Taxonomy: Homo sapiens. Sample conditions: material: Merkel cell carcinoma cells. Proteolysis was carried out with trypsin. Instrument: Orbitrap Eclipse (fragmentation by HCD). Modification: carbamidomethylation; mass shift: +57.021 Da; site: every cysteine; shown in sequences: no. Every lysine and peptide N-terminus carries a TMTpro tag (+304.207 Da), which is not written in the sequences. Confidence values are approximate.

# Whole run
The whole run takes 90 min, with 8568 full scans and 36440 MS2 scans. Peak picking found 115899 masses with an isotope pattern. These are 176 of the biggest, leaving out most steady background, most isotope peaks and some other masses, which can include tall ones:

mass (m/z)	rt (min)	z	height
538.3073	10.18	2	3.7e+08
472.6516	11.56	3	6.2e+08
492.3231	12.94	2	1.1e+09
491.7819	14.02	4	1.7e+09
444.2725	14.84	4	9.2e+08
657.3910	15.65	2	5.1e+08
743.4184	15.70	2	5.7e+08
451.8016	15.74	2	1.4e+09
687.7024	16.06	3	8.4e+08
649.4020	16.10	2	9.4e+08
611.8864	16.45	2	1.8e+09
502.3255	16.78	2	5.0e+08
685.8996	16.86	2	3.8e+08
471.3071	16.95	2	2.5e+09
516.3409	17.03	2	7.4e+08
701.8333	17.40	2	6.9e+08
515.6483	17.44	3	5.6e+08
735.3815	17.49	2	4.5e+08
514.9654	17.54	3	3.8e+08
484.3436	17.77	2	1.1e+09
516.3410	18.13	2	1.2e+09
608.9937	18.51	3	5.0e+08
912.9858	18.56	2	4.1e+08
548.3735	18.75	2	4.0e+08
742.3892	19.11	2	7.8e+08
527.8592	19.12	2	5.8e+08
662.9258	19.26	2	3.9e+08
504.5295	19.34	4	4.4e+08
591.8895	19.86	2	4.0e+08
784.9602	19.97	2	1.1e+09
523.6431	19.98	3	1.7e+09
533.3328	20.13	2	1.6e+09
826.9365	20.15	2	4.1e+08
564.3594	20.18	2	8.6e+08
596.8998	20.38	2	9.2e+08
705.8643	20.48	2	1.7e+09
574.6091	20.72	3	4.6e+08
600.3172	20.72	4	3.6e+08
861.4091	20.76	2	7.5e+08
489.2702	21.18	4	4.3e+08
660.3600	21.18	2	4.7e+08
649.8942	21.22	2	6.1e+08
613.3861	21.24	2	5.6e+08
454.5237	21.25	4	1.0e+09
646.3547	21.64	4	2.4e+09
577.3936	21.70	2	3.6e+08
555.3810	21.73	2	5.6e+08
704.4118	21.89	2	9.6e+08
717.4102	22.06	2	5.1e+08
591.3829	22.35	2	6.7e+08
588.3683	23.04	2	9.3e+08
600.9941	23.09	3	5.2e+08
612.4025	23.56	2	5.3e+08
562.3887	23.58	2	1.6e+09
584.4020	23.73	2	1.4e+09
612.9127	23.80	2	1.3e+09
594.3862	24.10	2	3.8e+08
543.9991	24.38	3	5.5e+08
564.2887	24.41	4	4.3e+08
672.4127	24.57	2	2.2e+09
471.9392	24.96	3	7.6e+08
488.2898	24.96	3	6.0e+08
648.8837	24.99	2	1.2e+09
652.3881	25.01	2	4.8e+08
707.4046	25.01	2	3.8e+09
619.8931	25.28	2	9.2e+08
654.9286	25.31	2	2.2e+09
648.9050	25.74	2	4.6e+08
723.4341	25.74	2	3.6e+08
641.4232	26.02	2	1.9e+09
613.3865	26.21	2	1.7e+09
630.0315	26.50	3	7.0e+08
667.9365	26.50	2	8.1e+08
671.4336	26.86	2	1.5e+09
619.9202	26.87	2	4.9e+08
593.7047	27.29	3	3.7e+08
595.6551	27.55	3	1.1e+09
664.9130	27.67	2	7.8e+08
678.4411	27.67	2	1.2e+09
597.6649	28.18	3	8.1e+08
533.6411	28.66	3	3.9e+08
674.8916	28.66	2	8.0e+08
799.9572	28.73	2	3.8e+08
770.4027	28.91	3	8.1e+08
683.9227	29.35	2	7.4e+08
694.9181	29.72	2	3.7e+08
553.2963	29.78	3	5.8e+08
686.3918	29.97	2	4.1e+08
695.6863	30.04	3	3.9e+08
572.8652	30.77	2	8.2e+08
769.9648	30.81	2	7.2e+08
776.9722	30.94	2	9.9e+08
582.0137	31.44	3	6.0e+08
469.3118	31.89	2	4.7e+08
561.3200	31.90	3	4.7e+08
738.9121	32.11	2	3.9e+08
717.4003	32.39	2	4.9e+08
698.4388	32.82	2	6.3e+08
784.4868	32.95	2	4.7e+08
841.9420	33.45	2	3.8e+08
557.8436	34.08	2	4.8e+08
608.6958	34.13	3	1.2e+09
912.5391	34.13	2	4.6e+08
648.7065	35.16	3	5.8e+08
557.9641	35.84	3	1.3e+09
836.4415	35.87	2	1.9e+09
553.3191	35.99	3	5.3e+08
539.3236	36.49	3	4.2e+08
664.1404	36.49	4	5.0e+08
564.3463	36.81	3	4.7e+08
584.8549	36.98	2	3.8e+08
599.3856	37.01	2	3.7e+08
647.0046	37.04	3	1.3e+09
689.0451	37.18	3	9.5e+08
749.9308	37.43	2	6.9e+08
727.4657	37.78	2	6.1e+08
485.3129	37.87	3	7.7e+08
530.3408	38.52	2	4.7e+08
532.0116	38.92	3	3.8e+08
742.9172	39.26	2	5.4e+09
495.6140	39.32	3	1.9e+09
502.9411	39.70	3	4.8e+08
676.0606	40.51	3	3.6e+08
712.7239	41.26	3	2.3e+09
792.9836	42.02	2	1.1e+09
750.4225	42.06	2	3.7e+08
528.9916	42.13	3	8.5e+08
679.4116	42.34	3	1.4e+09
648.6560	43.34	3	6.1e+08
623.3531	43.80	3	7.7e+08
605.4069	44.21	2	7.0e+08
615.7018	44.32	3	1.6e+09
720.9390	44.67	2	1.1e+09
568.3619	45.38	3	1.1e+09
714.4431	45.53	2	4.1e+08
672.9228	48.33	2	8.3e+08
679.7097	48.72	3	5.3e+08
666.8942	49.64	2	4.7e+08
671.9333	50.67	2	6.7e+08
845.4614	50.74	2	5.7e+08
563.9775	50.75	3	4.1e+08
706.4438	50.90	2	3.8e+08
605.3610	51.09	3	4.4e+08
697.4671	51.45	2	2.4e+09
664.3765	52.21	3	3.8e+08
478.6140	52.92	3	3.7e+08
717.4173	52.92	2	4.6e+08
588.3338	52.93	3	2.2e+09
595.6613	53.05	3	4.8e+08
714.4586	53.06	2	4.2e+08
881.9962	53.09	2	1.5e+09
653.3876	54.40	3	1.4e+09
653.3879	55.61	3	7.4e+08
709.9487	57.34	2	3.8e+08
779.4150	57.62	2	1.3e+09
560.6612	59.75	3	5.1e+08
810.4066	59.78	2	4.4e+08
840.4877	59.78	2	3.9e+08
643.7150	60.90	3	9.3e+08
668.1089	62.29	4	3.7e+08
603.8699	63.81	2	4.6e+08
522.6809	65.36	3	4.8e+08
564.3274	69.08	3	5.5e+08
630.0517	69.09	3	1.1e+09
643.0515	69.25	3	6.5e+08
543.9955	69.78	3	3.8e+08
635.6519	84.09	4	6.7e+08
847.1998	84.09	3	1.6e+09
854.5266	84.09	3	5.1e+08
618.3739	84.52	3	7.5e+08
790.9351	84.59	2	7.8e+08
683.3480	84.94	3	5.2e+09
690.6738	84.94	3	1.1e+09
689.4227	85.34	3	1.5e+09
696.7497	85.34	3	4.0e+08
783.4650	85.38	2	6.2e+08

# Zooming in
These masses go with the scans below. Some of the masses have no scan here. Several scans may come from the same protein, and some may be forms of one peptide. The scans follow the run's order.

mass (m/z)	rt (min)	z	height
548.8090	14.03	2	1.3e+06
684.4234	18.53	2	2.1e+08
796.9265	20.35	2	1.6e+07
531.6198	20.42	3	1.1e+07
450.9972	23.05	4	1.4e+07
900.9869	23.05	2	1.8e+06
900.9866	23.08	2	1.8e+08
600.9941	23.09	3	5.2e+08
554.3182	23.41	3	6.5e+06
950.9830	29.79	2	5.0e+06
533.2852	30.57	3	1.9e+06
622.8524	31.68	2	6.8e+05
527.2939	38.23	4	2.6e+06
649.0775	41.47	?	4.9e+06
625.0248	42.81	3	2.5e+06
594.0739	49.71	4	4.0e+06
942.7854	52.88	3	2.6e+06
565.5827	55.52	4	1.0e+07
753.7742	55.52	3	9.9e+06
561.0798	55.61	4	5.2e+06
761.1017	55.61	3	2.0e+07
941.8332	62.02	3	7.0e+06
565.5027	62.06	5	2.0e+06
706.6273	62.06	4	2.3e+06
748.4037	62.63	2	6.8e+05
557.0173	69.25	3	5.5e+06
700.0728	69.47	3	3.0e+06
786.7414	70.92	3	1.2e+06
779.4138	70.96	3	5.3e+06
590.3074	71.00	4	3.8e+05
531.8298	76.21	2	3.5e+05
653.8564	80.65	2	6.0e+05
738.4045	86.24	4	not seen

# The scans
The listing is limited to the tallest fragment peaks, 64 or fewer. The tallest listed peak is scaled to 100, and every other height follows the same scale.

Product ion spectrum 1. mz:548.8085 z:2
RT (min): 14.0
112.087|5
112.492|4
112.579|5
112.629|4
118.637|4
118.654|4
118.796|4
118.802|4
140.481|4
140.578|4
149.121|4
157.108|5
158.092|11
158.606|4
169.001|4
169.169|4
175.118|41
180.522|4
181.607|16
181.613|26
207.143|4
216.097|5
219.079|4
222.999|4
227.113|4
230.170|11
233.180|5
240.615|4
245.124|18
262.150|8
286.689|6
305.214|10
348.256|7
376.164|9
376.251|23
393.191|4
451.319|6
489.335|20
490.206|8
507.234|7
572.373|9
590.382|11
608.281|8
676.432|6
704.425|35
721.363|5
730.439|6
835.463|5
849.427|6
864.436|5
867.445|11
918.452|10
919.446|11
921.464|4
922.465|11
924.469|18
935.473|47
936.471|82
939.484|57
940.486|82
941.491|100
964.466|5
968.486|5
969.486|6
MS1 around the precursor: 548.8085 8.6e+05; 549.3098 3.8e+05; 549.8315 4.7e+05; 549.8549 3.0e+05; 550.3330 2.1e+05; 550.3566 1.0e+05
Peak identities: [(175.118, "y1 +R"), (262.150, "y2 +S"), (393.191, "y3 +M"), (507.234, "y4 +N"), (608.281, "y5 +T"), (721.363, "y6 +L"), (376.251, "b1 +A"), (489.335, "b2 +L"), (590.382, "b3 +T"), (704.425, "b4 +N"), (835.463, "b5 +M"), (157.108, "y1-H2O"), (158.092, "y1-NH3"), (245.124, "y2-NH3"), (376.164, "y3-NH3"), (490.206, "y4-NH3"), (572.373, "b3-H2O"), (348.256, "a1"), (676.432, "a4"), (112.087, "immonium R-NH3"), (305.214, "cleaved tag")]
Top hit: ALTNMSR (99%)

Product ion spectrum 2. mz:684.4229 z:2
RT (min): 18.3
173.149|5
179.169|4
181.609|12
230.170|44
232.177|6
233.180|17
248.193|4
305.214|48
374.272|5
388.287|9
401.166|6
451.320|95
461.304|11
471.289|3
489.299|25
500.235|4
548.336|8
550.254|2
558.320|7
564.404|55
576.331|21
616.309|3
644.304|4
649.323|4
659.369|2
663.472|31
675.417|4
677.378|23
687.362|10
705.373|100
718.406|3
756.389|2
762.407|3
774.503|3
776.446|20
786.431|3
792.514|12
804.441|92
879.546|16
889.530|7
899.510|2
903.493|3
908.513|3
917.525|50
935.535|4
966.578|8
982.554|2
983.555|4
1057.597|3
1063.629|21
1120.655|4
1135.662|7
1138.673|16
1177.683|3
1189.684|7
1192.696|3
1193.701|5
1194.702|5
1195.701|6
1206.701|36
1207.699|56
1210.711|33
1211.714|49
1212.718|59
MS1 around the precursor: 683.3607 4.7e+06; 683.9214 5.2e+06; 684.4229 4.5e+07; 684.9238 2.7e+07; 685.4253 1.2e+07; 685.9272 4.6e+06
Peak identities: [(451.320, "y1 +K"), (564.404, "y2 +I"), (663.472, "y3 +V"), (792.514, "y4 +E"), (879.546, "y5 +S"), (966.578, "y6 +S"), (489.299, "b2 +PS"), (576.331, "b3 +S"), (705.373, "b4 +E"), (804.441, "b5 +V"), (917.525, "b6 +I"), (774.503, "y4-H2O"), (471.289, "b2-H2O"), (558.320, "b3-H2O"), (687.362, "b4-H2O"), (786.431, "b5-H2O"), (899.510, "b6-H2O"), (374.272, "a1"), (461.304, "a2"), (548.336, "a3"), (677.378, "a4"), (776.446, "a5"), (889.530, "a6"), (675.417, "p-H2O^2+"), (305.214, "cleaved tag")]
Top hit: PSSEVIK (99%)

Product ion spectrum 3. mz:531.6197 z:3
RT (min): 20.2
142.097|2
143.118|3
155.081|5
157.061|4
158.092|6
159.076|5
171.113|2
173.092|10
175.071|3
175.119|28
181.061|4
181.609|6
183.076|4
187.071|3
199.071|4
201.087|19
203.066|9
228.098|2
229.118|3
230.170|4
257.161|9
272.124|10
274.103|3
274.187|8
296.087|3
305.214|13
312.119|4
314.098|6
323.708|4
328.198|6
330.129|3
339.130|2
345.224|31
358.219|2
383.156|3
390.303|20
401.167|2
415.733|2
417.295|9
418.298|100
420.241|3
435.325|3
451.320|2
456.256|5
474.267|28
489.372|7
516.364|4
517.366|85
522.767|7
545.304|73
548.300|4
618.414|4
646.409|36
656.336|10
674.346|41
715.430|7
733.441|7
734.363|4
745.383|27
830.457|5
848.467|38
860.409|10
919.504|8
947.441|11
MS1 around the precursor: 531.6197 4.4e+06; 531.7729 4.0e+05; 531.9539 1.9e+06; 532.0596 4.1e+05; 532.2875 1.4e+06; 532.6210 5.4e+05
Peak identities: [(175.119, "y1 +R"), (274.187, "y2 +V"), (345.224, "y3 +A"), (474.267, "y4 +E"), (545.304, "y5 +A"), (674.346, "y6 +E"), (745.383, "y7 +A"), (860.409, "y8 +D"), (947.441, "y9 +S"), (418.298, "b1 +L"), (517.366, "b2 +V"), (646.409, "b3 +E"), (733.441, "b4 +S"), (848.467, "b5 +D"), (919.504, "b6 +A"), (158.092, "y1-NH3"), (257.161, "y2-NH3"), (328.198, "y3-NH3"), (456.256, "y4-H2O"), (656.336, "y6-H2O"), (715.430, "b4-H2O"), (830.457, "b5-H2O"), (390.303, "a1"), (489.372, "a2"), (618.414, "a3"), (143.118, "internal-AV-CO"), (159.076, "internal-DA-CO"), (171.113, "internal-AV"), (173.092, "internal-AE-CO"), (175.071, "internal-SD-CO"), (183.076, "internal-AE-H2O"), (187.071, "internal-DA"), (201.087, "internal-AE"), (203.066, "internal-SD"), (229.118, "internal-VE"), (272.124, "internal-AEA"), (274.103, "internal-SDA"), (312.119, "internal-EAE-H2O"), (330.129, "internal-EAE"), (401.167, "internal-AEAE"), (305.214, "cleaved tag")]
Top hit: LVESDAEAEAVR (99%)

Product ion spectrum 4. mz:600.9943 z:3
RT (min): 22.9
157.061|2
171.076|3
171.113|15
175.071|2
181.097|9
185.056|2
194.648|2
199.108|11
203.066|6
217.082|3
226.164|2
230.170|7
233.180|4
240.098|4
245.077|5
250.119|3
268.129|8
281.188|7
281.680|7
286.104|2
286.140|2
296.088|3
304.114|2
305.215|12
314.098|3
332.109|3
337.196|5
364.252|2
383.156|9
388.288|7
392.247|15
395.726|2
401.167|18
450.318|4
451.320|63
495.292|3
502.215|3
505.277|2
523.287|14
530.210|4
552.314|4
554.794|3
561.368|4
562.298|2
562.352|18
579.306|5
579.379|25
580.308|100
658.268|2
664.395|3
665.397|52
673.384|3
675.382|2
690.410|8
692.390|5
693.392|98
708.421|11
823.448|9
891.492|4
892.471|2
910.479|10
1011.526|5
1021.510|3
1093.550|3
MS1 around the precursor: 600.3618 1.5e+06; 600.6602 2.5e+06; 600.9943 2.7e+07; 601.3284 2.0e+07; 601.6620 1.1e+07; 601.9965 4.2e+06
Peak identities: [(451.320, "y1 +K"), (226.164, "y1^2+"), (579.379, "y2 +Q"), (708.421, "y3 +E"), (823.448, "y4 +D"), (910.479, "y5 +S"), (1011.526, "y6 +T"), (554.794, "y7^2+ +P"), (392.247, "b1 +S"), (523.287, "b2 +M"), (580.308, "b3 +G"), (693.392, "b4 +L"), (891.492, "b6 +PT"), (1093.550, "b8 +SD"), (561.368, "y2-H2O"), (562.352, "y2-NH3"), (281.680, "y2-NH3^2+"), (690.410, "y3-H2O"), (892.471, "y5-H2O"), (505.277, "b2-H2O"), (562.298, "b3-H2O"), (675.382, "b4-H2O"), (364.252, "a1"), (495.292, "a2"), (552.314, "a3"), (665.397, "a4"), (171.113, "internal-GL"), (175.071, "internal-SD-CO"), (181.097, "internal-PT-H2O"), (185.056, "internal-SD-H2O"), (199.108, "internal-PT"), (203.066, "internal-SD"), (217.082, "internal-DE-CO"), (245.077, "internal-DE"), (268.129, "internal-PTS-H2O"), (286.104, "internal-TSD-H2O"), (286.140, "internal-PTS"), (304.114, "internal-TSD"), (314.098, "internal-SDE-H2O"), (332.109, "internal-SDE"), (401.167, "internal-PTSD"), (530.210, "internal-PTSDE"), (658.268, "internal-PTSDEQ"), (305.215, "cleaved tag")]
Top hit: SMGLPTSDEQK (99%)

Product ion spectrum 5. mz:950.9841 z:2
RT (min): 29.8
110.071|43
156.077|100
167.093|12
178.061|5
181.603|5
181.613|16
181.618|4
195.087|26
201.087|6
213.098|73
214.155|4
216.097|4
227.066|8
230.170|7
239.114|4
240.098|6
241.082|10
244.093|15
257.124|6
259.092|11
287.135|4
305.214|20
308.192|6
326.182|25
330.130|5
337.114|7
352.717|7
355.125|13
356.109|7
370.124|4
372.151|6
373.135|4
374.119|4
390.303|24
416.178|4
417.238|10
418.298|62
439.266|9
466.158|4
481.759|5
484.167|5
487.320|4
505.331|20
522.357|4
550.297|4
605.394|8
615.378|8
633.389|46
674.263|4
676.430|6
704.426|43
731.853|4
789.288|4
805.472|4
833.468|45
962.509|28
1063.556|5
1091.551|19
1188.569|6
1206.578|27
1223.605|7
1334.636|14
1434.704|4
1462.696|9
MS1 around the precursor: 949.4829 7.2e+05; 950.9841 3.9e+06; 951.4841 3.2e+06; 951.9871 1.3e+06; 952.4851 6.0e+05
Peak identities: [(156.077, "y1 +H"), (213.098, "y2 +G"), (326.182, "y3 +L"), (439.266, "y4 +L"), (418.298, "b1 +I"), (505.331, "b2 +S"), (633.389, "b3 +Q"), (704.426, "b4 +A"), (833.468, "b5 +E"), (962.509, "b6 +E"), (1091.551, "b7 +E"), (1206.578, "b8 +D"), (1334.636, "b9 +Q"), (1462.696, "b10 +Q"), (195.087, "y2-H2O"), (550.297, "y5-NH3"), (487.320, "b2-H2O"), (615.378, "b3-H2O"), (1188.569, "b8-H2O"), (390.303, "a1"), (605.394, "a3"), (676.430, "a4"), (805.472, "a5"), (1063.556, "a7"), (1434.704, "a10"), (201.087, "internal-AE"), (216.097, "internal-SQ"), (241.082, "internal-EE-H2O"), (244.093, "internal-DQ"), (257.124, "internal-QQ"), (259.092, "internal-EE"), (287.135, "internal-SQA"), (330.130, "internal-AEE"), (355.125, "internal-EDQ-H2O"), (356.109, "internal-EED-H2O"), (372.151, "internal-DQQ"), (373.135, "internal-EDQ"), (374.119, "internal-EED"), (416.178, "internal-SQAE"), (110.071, "immonium H"), (305.214, "cleaved tag")]
Top hit: ISQAEEEDQQLLGH (99%)

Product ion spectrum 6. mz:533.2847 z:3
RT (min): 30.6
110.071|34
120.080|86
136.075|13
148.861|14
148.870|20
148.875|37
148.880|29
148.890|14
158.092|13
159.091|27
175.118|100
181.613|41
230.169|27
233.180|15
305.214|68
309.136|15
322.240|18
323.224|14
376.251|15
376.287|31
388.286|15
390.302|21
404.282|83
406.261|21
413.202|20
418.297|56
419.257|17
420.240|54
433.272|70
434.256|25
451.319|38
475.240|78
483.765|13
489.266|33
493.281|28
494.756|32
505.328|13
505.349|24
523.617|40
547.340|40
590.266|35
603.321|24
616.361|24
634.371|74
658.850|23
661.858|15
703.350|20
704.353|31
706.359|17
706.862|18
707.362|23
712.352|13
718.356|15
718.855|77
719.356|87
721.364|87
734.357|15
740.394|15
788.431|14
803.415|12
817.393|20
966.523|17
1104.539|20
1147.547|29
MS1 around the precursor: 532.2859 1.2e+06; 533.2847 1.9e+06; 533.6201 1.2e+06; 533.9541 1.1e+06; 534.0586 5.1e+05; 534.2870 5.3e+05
Peak identities: [(175.118, "y1 +R"), (475.240, "y3 +HY"), (590.266, "y4 +D"), (703.350, "y5 +I"), (817.393, "y6 +N"), (418.297, "b1 +I"), (547.340, "b2 +E"), (634.371, "b3 +S"), (158.092, "y1-NH3"), (616.361, "b3-H2O"), (390.302, "a1"), (110.071, "immonium H"), (120.080, "immonium F"), (136.075, "immonium Y"), (305.214, "cleaved tag")]
Top hit: IESFNIDHYR (90%)

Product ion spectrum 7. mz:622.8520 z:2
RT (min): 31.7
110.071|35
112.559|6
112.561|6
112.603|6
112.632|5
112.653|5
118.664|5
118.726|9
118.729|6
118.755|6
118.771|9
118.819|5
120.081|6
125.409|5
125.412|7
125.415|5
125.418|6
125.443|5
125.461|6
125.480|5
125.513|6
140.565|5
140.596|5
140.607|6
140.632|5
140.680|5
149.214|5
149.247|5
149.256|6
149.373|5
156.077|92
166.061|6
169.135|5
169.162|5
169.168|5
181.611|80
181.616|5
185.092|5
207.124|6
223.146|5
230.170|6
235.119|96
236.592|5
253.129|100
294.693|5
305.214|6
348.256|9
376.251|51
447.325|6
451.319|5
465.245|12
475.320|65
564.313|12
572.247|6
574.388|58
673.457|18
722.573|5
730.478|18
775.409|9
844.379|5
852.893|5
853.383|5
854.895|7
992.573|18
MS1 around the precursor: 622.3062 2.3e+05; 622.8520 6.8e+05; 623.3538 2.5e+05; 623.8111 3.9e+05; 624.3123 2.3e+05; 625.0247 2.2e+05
Peak identities: [(156.077, "y1 +H"), (253.129, "y2 +P"), (572.247, "y5 +GFD"), (376.251, "b1 +A"), (475.320, "b2 +V"), (574.388, "b3 +V"), (673.457, "b4 +V"), (730.478, "b5 +G"), (992.573, "b7 +FD"), (235.119, "y2-H2O"), (348.256, "a1"), (447.325, "a2"), (110.071, "immonium H"), (120.081, "immonium F"), (305.214, "cleaved tag")]
Top hit: AVVVGFDPH (99%)

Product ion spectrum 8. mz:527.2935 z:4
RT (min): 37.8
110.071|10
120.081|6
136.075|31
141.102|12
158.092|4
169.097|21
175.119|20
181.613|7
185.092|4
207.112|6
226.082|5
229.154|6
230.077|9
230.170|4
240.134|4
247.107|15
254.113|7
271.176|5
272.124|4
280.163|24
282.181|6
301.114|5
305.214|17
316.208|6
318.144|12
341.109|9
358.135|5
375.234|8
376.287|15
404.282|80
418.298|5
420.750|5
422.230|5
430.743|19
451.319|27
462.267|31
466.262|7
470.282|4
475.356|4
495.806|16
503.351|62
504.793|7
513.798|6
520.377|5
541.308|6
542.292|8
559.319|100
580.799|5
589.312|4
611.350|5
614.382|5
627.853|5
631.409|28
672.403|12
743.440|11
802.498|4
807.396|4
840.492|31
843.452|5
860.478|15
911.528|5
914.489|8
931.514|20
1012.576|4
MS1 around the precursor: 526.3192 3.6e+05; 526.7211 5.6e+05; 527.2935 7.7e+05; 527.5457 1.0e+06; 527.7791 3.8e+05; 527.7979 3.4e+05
Peak identities: [(175.119, "y1 +R"), (375.234, "y3 +SI"), (462.267, "y4 +S"), (559.319, "y5 +P"), (280.163, "y5^2+"), (672.403, "y6 +L"), (743.440, "y7 +A"), (840.492, "y8 +P"), (420.750, "y8^2+"), (911.528, "y9 +A"), (1012.576, "y10 +T"), (404.282, "b1 +V"), (503.351, "b2 +V"), (631.409, "b3 +Q"), (860.478, "b5 +ND"), (931.514, "b6 +A"), (158.092, "y1-NH3"), (271.176, "y2-NH3"), (541.308, "y5-H2O"), (542.292, "y5-NH3"), (614.382, "b3-NH3"), (843.452, "b5-NH3"), (914.489, "b6-NH3"), (376.287, "a1"), (475.356, "a2"), (141.102, "internal-AP-CO"), (169.097, "internal-AP"), (185.092, "internal-PS"), (230.077, "internal-ND"), (240.134, "internal-APA"), (254.113, "internal-PSS-H2O"), (272.124, "internal-PSS"), (282.181, "internal-PAL"), (301.114, "internal-NDA"), (358.135, "internal-QND"), (466.262, "internal-PALPS"), (136.075, "immonium Y"), (305.214, "cleaved tag")]
Top hit: VVQNDAYTAPALPSSIR (99%)

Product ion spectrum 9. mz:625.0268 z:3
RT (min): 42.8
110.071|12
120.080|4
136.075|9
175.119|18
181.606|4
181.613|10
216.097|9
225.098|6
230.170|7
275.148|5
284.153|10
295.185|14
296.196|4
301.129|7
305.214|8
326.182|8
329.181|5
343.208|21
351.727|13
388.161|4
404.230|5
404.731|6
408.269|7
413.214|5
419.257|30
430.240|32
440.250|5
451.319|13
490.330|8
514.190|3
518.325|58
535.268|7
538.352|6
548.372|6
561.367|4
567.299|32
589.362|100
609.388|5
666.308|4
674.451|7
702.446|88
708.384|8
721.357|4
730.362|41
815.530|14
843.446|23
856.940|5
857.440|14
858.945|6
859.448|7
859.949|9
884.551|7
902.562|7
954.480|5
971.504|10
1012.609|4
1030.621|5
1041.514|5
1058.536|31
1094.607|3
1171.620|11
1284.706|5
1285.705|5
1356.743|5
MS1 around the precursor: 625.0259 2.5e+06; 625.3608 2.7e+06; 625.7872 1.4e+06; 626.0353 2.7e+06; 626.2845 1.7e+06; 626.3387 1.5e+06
Peak identities: [(175.119, "y1 +R"), (343.208, "y3 +PA"), (430.240, "y4 +S"), (567.299, "y5 +H"), (284.153, "y5^2+"), (730.362, "y6 +Y"), (843.446, "y7 +L"), (971.504, "y8 +Q"), (1058.536, "y9 +S"), (1171.620, "y10 +L"), (1284.706, "y11 +L"), (419.257, "b1 +N"), (518.325, "b2 +V"), (589.362, "b3 +A"), (702.446, "b4 +L"), (815.530, "b5 +L"), (902.562, "b6 +S"), (1030.621, "b7 +Q"), (326.182, "y3-NH3"), (413.214, "y4-NH3"), (275.148, "y5-H2O^2+"), (954.480, "y8-NH3"), (1041.514, "y9-NH3"), (884.551, "b6-H2O"), (1012.609, "b7-H2O"), (490.330, "a2"), (561.367, "a3"), (674.451, "a4"), (216.097, "internal-SQ"), (225.098, "internal-HS"), (301.129, "internal-YH"), (329.181, "internal-LSQ"), (388.161, "internal-YHS"), (110.071, "immonium H"), (136.075, "immonium Y"), (305.214, "cleaved tag"), (1285.705, "y11 M+1")]
Top hit: NVALLSQLYHSPAR (99%)

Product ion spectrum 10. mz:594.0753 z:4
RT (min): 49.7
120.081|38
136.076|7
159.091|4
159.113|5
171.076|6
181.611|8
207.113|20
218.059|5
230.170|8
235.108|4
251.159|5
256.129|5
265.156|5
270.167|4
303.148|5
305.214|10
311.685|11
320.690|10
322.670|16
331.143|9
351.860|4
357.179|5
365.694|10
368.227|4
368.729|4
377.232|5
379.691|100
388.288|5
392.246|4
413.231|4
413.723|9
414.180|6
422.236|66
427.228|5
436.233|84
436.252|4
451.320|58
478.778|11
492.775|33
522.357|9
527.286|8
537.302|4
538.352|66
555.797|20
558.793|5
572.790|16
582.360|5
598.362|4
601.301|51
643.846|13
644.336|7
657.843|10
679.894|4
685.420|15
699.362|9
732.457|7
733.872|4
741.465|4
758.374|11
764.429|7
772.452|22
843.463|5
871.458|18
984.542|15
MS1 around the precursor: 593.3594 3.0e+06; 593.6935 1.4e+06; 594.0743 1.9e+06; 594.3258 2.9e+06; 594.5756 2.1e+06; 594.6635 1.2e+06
Peak identities: [(451.320, "y1 +K"), (538.352, "y2 +S"), (685.420, "y3 +F"), (772.452, "y4 +S"), (392.246, "b1 +S"), (265.156, "b2^2+ +H"), (644.336, "b3 +D"), (322.670, "b3^2+"), (758.374, "b4 +N"), (379.691, "b4^2+"), (871.458, "b5 +I"), (436.233, "b5^2+"), (984.542, "b6 +I"), (492.775, "b6^2+"), (572.790, "b7^2+ +C"), (601.301, "b8^2+ +G"), (657.843, "b9^2+ +I"), (427.228, "b5-H2O^2+"), (699.362, "b10-H2O^2+"), (843.463, "a5"), (207.113, "internal-SF-CO"), (218.059, "internal-CG"), (235.108, "internal-SF"), (331.143, "internal-ICG"), (120.081, "immonium F"), (305.214, "cleaved tag")]
Top hit: SHDNIICGITSVSFSK (99%)

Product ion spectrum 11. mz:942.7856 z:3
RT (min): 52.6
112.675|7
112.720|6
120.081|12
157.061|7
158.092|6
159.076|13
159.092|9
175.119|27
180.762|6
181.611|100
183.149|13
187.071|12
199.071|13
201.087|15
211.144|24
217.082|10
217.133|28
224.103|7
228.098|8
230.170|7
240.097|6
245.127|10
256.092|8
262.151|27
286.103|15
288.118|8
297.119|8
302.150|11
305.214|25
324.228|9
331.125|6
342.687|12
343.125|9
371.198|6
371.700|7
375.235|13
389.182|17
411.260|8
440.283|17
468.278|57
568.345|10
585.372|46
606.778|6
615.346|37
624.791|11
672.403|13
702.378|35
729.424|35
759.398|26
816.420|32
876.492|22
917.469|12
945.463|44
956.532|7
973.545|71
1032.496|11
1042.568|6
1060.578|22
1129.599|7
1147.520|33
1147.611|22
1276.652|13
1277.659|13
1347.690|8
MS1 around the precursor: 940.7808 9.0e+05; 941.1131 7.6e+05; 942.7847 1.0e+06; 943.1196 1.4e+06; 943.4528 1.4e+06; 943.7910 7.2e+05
Peak identities: [(175.119, "y1 +R"), (262.151, "y2 +S"), (375.235, "y3 +L"), (585.372, "y5 +PL"), (672.403, "y6 +S"), (729.424, "y7 +G"), (876.492, "y8 +F"), (973.545, "y9 +P"), (1060.578, "y10 +S"), (1147.611, "y11 +S"), (1276.652, "y12 +E"), (1347.690, "y13 +A"), (468.278, "b1 +Y"), (615.346, "b2 +F"), (702.378, "b3 +S"), (759.398, "b4 +G"), (816.420, "b5 +G"), (945.463, "b6 +E"), (1032.496, "b7 +S"), (1147.520, "b8 +D"), (158.092, "y1-NH3"), (245.127, "y2-NH3"), (568.345, "y5-NH3"), (1042.568, "y10-H2O"), (1129.599, "y11-H2O"), (440.283, "a1"), (917.469, "a6"), (159.076, "internal-TG"), (183.149, "internal-PL-CO"), (187.071, "internal-GE"), (199.071, "internal-ES-H2O"), (201.087, "internal-AE"), (211.144, "internal-PL"), (217.082, "internal-ES"), (288.118, "internal-SAE"), (302.150, "internal-PFG"), (324.228, "internal-PLL"), (331.125, "internal-SGGE"), (389.182, "internal-SPFG"), (411.260, "internal-SPLL"), (120.081, "immonium F"), (305.214, "cleaved tag"), (1277.659, "y12 M+1")]
Top hit: YFSGGESDTGSSAESSPFGSPLLSR (99%)

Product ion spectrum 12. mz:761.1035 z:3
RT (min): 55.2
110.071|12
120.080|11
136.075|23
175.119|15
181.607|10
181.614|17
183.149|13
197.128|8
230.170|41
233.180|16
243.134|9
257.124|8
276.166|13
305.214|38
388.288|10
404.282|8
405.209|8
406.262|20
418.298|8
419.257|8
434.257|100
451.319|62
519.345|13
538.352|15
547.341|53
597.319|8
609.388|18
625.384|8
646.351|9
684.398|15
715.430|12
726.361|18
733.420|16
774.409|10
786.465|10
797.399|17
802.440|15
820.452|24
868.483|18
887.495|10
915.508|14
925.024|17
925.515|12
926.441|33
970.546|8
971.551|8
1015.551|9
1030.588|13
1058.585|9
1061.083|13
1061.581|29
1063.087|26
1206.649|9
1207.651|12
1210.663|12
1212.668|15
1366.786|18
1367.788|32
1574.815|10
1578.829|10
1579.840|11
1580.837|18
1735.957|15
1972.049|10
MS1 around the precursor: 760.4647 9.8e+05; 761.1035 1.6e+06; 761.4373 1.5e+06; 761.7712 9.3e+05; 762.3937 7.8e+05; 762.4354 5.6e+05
Peak identities: [(451.319, "y1 +K"), (609.388, "y3 +GT"), (970.546, "y6 +PLE(na)"), (1366.786, "y10"), (434.257, "b1 +E"), (547.341, "b2 +L"), (715.430, "b4 +PA"), (786.465, "b5 +A"), (915.508, "b6 +E"), (406.262, "a1"), (519.345, "a2"), (305.214, "cleaved tag"), (971.551, "y6 M+1")]
Top hit: ELPAAEPVLSPLEGTK with a sodium ion in place of a proton (+21.982 Da) (unlocalised) (90%)

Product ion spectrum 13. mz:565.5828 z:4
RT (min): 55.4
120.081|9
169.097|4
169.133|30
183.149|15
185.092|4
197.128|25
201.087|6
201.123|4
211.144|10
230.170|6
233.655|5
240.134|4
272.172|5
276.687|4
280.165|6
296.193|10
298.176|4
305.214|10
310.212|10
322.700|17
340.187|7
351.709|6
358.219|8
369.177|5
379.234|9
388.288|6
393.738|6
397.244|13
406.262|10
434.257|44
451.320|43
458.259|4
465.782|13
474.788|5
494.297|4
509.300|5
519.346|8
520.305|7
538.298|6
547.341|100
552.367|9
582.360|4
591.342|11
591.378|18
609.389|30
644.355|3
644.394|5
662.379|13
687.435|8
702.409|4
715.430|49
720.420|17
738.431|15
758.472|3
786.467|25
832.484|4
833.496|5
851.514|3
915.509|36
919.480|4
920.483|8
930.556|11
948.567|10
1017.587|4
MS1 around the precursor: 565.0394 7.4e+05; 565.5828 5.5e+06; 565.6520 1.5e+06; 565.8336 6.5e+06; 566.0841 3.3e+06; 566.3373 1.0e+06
Relative to scan 12, the neutral mass is about 21.99 Da lighter. Recurring here: that scan's b1, b2, b4, b5, b6, y1 and y3. Shifted by that mass: scan 12's y6 to 948.567.
Peak identities: [(451.320, "y1 +K"), (552.367, "y2 +T"), (276.687, "y2^2+"), (609.389, "y3 +G"), (738.431, "y4 +E"), (851.514, "y5 +L"), (948.567, "y6 +P"), (474.788, "y6^2+"), (434.257, "b1 +E"), (547.341, "b2 +L"), (644.394, "b3 +P"), (715.430, "b4 +A"), (786.467, "b5 +A"), (915.509, "b6 +E"), (591.378, "y3-H2O"), (296.193, "y3-H2O^2+"), (720.420, "y4-H2O"), (930.556, "y6-H2O"), (465.782, "y6-H2O^2+"), (1017.587, "y7-H2O"), (509.300, "y7-H2O^2+"), (406.262, "a1"), (519.346, "a2"), (687.435, "a4"), (758.472, "a5"), (169.097, "internal-PA"), (169.133, "internal-PV-CO"), (183.149, "internal-LP-CO"), (185.092, "internal-SP"), (197.128, "internal-PV"), (201.087, "internal-AE"), (201.123, "internal-LS"), (211.144, "internal-LP"), (240.134, "internal-PAA"), (280.165, "internal-LSP-H2O"), (298.176, "internal-LSP"), (310.212, "internal-PVL"), (340.187, "internal-PLE"), (369.177, "internal-PAAE"), (397.244, "internal-PVLS"), (494.297, "internal-PVLSP"), (305.214, "cleaved tag")]
Top hit: ELPAAEPVLSPLEGTK (99%)

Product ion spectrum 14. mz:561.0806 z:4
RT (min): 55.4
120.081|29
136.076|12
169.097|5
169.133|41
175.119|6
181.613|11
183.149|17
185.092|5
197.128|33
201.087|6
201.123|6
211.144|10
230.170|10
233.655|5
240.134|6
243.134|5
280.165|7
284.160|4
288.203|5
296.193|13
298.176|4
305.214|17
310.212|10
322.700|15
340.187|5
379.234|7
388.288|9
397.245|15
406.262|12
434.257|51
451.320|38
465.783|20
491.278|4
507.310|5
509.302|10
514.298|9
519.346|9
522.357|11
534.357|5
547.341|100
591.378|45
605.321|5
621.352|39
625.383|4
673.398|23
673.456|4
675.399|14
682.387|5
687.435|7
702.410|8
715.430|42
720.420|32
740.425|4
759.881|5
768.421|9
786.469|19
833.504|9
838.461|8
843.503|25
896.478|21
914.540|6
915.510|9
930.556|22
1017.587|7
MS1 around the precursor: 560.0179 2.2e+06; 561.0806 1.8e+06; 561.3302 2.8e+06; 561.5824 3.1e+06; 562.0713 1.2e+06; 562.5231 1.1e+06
Against scan 13, the neutral mass is about 18.01 Da lighter. Recurring here: scan 13's b1, b2, b4, b5, b6 and y1. Moved by the same mass: scan 13's y2 to 534.357, y3 to 591.378, y4 to 720.420, y5 to 833.504, y6 to 930.556.
Peak identities: [(451.320, "y1 +K"), (534.357, "y2 +T(-h2o)"), (591.378, "y3 +G"), (296.193, "y3^2+"), (720.420, "y4 +E"), (833.504, "y5 +L"), (930.556, "y6 +P"), (465.783, "y6^2+"), (1017.587, "y7 +S"), (509.302, "y7^2+"), (434.257, "b1 +E"), (547.341, "b2 +L"), (715.430, "b4 +PA"), (786.469, "b5 +A"), (915.510, "b6 +E"), (702.410, "y4-H2O"), (406.262, "a1"), (519.346, "a2"), (687.435, "a4"), (169.097, "internal-PA"), (169.133, "internal-PV-CO"), (183.149, "internal-LP-CO"), (185.092, "internal-SP"), (197.128, "internal-PV"), (201.087, "internal-AE"), (201.123, "internal-LS"), (211.144, "internal-LP"), (240.134, "internal-PAA"), (243.134, "internal-LE"), (280.165, "internal-LSP-H2O"), (298.176, "internal-LSP"), (310.212, "internal-PVL"), (340.187, "internal-PLE"), (397.245, "internal-PVLS"), (305.214, "cleaved tag")]
Top hit: ELPAAEPVLSPLEGT(-h2o)K (90%)

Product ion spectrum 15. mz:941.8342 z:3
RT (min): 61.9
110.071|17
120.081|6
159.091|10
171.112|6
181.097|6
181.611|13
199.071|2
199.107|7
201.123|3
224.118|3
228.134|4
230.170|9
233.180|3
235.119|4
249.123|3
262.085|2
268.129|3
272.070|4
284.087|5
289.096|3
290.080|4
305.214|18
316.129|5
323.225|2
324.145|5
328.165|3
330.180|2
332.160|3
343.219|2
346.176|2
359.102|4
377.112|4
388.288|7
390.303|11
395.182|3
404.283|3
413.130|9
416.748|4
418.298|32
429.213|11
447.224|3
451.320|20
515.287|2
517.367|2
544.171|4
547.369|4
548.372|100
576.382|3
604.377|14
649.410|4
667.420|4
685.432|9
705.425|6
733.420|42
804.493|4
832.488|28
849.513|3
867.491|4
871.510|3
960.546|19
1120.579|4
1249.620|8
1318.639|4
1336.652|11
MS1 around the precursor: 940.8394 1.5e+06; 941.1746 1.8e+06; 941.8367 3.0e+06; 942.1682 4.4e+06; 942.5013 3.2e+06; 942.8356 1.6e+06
Peak identities: [(451.320, "y1 +K"), (548.372, "y2 +P"), (685.432, "y3 +H"), (343.219, "y3^2+"), (871.510, "y4 +W"), (418.298, "b1 +L"), (604.377, "b2 +W"), (733.420, "b3 +E"), (832.488, "b4 +V"), (960.546, "b5 +Q"), (1120.579, "b6 +C"), (1249.620, "b7 +E"), (1336.652, "b8 +S"), (667.420, "y3-H2O"), (1318.639, "b8-H2O"), (390.303, "a1"), (576.382, "a2"), (705.425, "a3"), (804.493, "a4"), (171.112, "internal-VA"), (181.097, "internal-PT-H2O"), (199.107, "internal-PT"), (201.123, "internal-TV"), (228.134, "internal-VQ"), (235.119, "internal-HP"), (249.123, "internal-TF"), (262.085, "internal-CE-CO"), (272.070, "internal-CE-H2O"), (289.096, "internal-QC"), (290.080, "internal-CE"), (316.129, "internal-WE"), (324.145, "internal-WH"), (328.165, "internal-PTF-H2O"), (346.176, "internal-PTF"), (359.102, "internal-CES-H2O"), (377.112, "internal-CES"), (395.182, "internal-AWH"), (447.224, "internal-PTFT"), (110.071, "immonium H"), (120.081, "immonium F"), (159.091, "immonium W"), (305.214, "cleaved tag")]
Top hit: LWEVQCESPTFTVAWHPK (99%)

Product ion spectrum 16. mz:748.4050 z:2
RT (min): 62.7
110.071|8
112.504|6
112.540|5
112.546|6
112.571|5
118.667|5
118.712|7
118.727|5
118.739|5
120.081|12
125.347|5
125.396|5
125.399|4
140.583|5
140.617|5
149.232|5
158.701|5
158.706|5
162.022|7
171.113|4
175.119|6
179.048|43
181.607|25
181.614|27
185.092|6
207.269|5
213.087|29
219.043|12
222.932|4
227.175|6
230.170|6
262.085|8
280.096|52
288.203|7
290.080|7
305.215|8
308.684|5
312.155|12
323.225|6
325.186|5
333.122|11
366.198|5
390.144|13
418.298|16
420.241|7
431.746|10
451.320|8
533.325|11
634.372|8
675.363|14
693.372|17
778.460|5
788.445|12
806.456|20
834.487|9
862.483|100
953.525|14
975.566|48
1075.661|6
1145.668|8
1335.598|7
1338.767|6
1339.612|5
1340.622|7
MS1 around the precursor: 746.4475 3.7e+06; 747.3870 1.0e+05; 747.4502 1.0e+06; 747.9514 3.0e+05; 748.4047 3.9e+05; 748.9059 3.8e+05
Peak identities: [(179.048, "y1 +C"), (280.096, "y2 +T"), (418.298, "b1 +L"), (533.325, "b2 +D"), (634.372, "b3 +T"), (862.483, "b5 +DI"), (975.566, "b6 +L"), (1145.668, "b8 +LG"), (262.085, "y2-H2O"), (333.122, "y3-H2O"), (390.144, "y4-H2O"), (834.487, "a5"), (171.113, "internal-LG"), (227.175, "internal-IL"), (305.215, "cleaved tag")]
Top hit: LDTDILLGATC (99%)

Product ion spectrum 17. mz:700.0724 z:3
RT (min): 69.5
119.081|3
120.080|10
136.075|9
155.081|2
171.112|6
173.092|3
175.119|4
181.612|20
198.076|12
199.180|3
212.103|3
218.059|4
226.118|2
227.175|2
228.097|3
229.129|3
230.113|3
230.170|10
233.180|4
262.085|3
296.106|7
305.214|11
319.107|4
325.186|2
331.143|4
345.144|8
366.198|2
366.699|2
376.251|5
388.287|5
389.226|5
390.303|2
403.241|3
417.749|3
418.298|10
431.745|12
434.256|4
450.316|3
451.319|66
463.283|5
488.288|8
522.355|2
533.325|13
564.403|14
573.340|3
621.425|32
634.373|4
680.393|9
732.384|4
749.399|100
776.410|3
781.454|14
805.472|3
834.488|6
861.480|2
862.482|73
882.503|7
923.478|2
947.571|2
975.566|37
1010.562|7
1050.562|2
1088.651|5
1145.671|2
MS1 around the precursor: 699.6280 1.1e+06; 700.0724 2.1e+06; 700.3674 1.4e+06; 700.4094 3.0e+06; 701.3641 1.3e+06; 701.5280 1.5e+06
Against scan 16, the neutral mass is about 602.40 Da heavier. The peaks in common include scan 16's b1, b2, b3, b5, b6 and b8. Shifted by that mass: scan 16's y1 to 781.454 (y4 here), y2 to 882.503 (y5 here).
Peak identities: [(451.319, "y1 +K"), (564.403, "y2 +L"), (621.425, "y3 +G"), (781.454, "y4 +C"), (882.503, "y5 +T"), (1010.562, "y7 +GA"), (418.298, "b1 +L"), (533.325, "b2 +D"), (634.373, "b3 +T"), (749.399, "b4 +D"), (862.482, "b5 +I"), (975.566, "b6 +L"), (1088.651, "b7 +L"), (1145.671, "b8 +G"), (390.303, "a1"), (834.488, "a5"), (947.571, "a6"), (155.081, "internal-AT-H2O"), (171.112, "internal-LG"), (173.092, "internal-AT"), (199.180, "internal-IL-CO"), (212.103, "internal-GAT-H2O"), (218.059, "internal-CG"), (227.175, "internal-IL"), (230.113, "internal-GAT"), (262.085, "internal-TC"), (319.107, "internal-TCG"), (331.143, "internal-CGL"), (305.214, "cleaved tag")]
Top hit: LDTDILLGATCGLK (99%)

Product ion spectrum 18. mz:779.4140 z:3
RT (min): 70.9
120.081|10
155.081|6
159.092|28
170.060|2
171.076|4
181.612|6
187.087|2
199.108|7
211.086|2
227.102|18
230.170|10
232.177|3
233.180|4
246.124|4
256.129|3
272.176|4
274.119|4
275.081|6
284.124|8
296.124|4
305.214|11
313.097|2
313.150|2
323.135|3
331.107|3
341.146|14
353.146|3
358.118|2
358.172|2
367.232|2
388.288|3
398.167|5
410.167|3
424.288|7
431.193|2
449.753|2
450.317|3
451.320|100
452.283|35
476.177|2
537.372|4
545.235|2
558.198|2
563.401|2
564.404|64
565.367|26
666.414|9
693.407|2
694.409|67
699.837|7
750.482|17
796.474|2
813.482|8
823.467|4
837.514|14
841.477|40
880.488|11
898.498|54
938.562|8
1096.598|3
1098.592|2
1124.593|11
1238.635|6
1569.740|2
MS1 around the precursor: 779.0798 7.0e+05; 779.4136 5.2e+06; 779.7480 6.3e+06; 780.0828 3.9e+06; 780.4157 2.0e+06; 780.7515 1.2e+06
Peak identities: [(451.320, "y1 +K"), (564.404, "y2 +I"), (750.482, "y3 +W"), (837.514, "y4 +S"), (938.562, "y5 +T"), (1098.592, "y6 +C"), (452.283, "b1 +F"), (565.367, "b2 +L"), (694.409, "b3 +E"), (841.477, "b4 +F"), (898.498, "b5 +G"), (1124.593, "b7 +PE"), (1238.635, "b8 +N"), (367.232, "y3-NH3^2+"), (823.467, "b4-H2O"), (880.488, "b5-H2O"), (424.288, "a1"), (537.372, "a2"), (666.414, "a3"), (813.482, "a4"), (1096.598, "a7"), (155.081, "internal-GP"), (199.108, "internal-PE-CO"), (227.102, "internal-PE"), (246.124, "internal-SW-CO"), (274.119, "internal-SW"), (275.081, "internal-NC"), (284.124, "internal-GPE"), (323.135, "internal-PEN-H2O"), (341.146, "internal-PEN"), (398.167, "internal-GPEN"), (431.193, "internal-EFGP"), (120.081, "immonium F"), (159.092, "immonium W"), (305.214, "cleaved tag")]
Top hit: FLEFGPENCTSWIK (99%)

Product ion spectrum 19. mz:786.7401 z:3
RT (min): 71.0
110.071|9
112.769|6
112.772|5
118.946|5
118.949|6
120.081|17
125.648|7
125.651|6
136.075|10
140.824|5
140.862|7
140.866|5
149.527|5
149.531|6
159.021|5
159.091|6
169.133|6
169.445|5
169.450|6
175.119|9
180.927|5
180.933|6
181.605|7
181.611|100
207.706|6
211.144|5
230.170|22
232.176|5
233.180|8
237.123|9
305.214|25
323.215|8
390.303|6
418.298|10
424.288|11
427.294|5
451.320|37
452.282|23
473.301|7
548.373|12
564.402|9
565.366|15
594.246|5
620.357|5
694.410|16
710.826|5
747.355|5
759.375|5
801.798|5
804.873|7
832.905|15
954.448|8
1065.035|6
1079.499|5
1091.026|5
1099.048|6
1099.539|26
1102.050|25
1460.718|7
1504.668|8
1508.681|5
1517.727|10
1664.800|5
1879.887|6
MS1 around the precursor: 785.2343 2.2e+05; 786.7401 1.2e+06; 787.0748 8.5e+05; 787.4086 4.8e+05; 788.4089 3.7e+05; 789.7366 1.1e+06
Against scan 18, the neutral mass is about 21.98 Da heavier. The peaks in common include scan 18's b1, b2, b3, y1 and y2.
Peak identities: [(451.320, "y1 +K"), (564.402, "y2 +I"), (1460.718, "y9"), (1517.727, "y10 +G"), (759.375, "y10^2+"), (1664.800, "y11 +F"), (832.905, "y11^2+"), (452.282, "b1 +F"), (565.366, "b2 +L"), (694.410, "b3 +E"), (1504.668, "b10-NH3"), (424.288, "a1"), (120.081, "immonium F"), (159.091, "immonium W"), (305.214, "cleaved tag")]
Top hit: FLEFGPENCTSWIK, carrying a sodium ion in place of a proton (+21.982 Da) at an undetermined site (90%)

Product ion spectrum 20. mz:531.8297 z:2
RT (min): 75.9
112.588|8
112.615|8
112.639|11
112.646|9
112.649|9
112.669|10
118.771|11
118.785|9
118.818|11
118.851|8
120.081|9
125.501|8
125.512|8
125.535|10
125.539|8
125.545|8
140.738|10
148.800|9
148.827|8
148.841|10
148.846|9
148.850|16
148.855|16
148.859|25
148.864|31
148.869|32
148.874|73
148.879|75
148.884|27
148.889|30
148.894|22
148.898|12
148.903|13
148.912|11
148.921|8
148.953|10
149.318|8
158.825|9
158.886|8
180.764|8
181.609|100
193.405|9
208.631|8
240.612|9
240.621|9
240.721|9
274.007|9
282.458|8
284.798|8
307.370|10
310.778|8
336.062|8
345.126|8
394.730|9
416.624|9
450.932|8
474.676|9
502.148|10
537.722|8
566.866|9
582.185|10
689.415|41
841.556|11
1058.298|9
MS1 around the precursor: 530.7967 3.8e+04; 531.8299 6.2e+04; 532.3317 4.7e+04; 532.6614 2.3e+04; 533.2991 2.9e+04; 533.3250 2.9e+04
Peak identities: none
Top hit: no peptide assigned

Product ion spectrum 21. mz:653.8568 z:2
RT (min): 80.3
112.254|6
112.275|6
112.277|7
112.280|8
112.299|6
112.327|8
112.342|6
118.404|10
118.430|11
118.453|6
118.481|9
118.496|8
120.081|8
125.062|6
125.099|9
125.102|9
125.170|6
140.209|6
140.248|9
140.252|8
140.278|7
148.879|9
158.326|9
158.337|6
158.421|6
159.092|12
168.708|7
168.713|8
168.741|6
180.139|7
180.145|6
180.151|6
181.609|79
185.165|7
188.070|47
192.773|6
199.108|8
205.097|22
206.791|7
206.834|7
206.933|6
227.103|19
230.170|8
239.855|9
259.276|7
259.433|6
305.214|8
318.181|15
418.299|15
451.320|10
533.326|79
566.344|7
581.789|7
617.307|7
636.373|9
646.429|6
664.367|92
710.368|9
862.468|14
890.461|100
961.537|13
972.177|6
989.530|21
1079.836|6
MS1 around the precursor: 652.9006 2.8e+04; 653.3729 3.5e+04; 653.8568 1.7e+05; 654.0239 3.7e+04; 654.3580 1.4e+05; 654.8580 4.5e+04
Peak identities: [(205.097, "y1 +W"), (318.181, "y2 +L"), (418.299, "b1 +L"), (533.326, "b2 +D"), (664.367, "b3 +M"), (890.461, "b5 +PE"), (989.530, "b6 +V"), (636.373, "a3"), (862.468, "a5"), (961.537, "a6"), (199.108, "internal-PE-CO"), (227.103, "internal-PE"), (159.092, "immonium W"), (305.214, "cleaved tag")]
Top hit: LDMPEVLW (99%)

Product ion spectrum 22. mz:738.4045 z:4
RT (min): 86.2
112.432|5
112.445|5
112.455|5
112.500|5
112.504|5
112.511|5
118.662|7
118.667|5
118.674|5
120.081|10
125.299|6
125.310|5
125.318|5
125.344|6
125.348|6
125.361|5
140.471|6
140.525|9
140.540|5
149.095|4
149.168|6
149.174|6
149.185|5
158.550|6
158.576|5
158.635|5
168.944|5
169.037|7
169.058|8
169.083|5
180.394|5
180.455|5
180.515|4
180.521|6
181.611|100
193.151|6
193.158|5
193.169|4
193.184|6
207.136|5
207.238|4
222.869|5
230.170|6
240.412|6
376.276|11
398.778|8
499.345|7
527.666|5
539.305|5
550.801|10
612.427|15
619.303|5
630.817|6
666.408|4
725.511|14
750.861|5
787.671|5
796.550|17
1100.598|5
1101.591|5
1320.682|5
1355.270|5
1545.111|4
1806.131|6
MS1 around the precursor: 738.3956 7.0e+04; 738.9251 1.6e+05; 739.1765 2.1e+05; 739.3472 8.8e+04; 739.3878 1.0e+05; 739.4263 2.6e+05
Peak identities: none
Top hit: none found

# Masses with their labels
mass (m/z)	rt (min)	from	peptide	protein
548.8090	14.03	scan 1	ALTNMSR	POLDIP3
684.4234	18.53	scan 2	PSSEVIK	ELAVL1
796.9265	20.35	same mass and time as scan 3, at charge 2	LVESDAEAEAVR	CRNKL1
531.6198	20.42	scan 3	LVESDAEAEAVR	CRNKL1
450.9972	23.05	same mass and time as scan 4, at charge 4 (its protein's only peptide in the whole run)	SMGLPTSDEQK	NUDC (rests on one peptide)
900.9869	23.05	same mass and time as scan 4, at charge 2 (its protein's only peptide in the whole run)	SMGLPTSDEQK	NUDC (rests on one peptide)
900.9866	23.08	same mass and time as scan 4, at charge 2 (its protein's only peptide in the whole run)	SMGLPTSDEQK	NUDC (rests on one peptide)
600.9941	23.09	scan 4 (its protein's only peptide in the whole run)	SMGLPTSDEQK	NUDC (rests on one peptide)
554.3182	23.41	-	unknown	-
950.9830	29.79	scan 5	ISQAEEEDQQLLGH	HINT2
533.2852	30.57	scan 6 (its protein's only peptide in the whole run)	IESFNIDHYR	VPS13B (rests on one peptide)
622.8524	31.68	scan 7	AVVVGFDPH	PGP
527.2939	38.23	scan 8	VVQNDAYTAPALPSSIR	POLDIP3
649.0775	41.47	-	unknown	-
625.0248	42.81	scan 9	NVALLSQLYHSPAR	ELAVL1
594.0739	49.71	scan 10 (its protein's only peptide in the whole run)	SHDNIICGITSVSFSK	GNB1 (rests on one peptide)
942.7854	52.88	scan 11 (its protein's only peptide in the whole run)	YFSGGESDTGSSAESSPFGSPLLSR	C2CD4C (rests on one peptide)
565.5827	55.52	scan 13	ELPAAEPVLSPLEGTK	POLDIP3
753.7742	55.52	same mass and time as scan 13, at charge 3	ELPAAEPVLSPLEGTK	POLDIP3
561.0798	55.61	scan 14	ELPAAEPVLSPLEGT(-h2o)K	POLDIP3
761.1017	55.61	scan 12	ELPAAEPVLSPLEGTK and a sodium ion in place of a proton (+21.982 Da), position not fixed by the fragments	POLDIP3
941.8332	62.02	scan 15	LWEVQCESPTFTVAWHPK	THOC3
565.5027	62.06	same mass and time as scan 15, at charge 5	LWEVQCESPTFTVAWHPK	THOC3
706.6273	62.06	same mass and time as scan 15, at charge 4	LWEVQCESPTFTVAWHPK	THOC3
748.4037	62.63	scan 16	LDTDILLGATC	PGP
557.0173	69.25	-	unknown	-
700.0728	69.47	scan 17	LDTDILLGATCGLK	PGP
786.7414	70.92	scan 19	FLEFGPENCTSWIK with a sodium ion in place of a proton (+21.982 Da) (unlocalised)	CRNKL1
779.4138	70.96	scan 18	FLEFGPENCTSWIK	CRNKL1
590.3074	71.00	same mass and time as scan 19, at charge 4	FLEFGPENCTSWIK and a sodium ion in place of a proton (+21.982 Da), position not fixed by the fragments	CRNKL1
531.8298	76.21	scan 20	unknown	-
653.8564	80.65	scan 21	LDMPEVLW	CRNKL1
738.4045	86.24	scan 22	unknown	-

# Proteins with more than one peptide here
- Scans 1, 8, 12, 13 and 14: 3 peptides of Polymerase delta-interacting protein 3 (POLDIP3, Q9BY77). These scans cover residues 230-246, 249-255 and 266-281 of its 421 residues.
- Scans 2 and 9: 2 peptides of ELAV-like protein 1 (ELAVL1, Q15717). These scans cover residues 98-104 and 192-205 of its 326 residues.
- Scans 3, 18, 19 and 21: 3 peptides of Crooked neck-like protein 1 (CRNKL1, Q9BZJ0). These scans cover residues 500-511, 632-645 and 672-679 of its 848 residues.
- Scans 7, 16 and 17: 3 peptides of Glycerol-3-phosphate phosphatase (PGP, A6NDG6). These scans cover residues 167-175 and 262-275 of its 321 residues.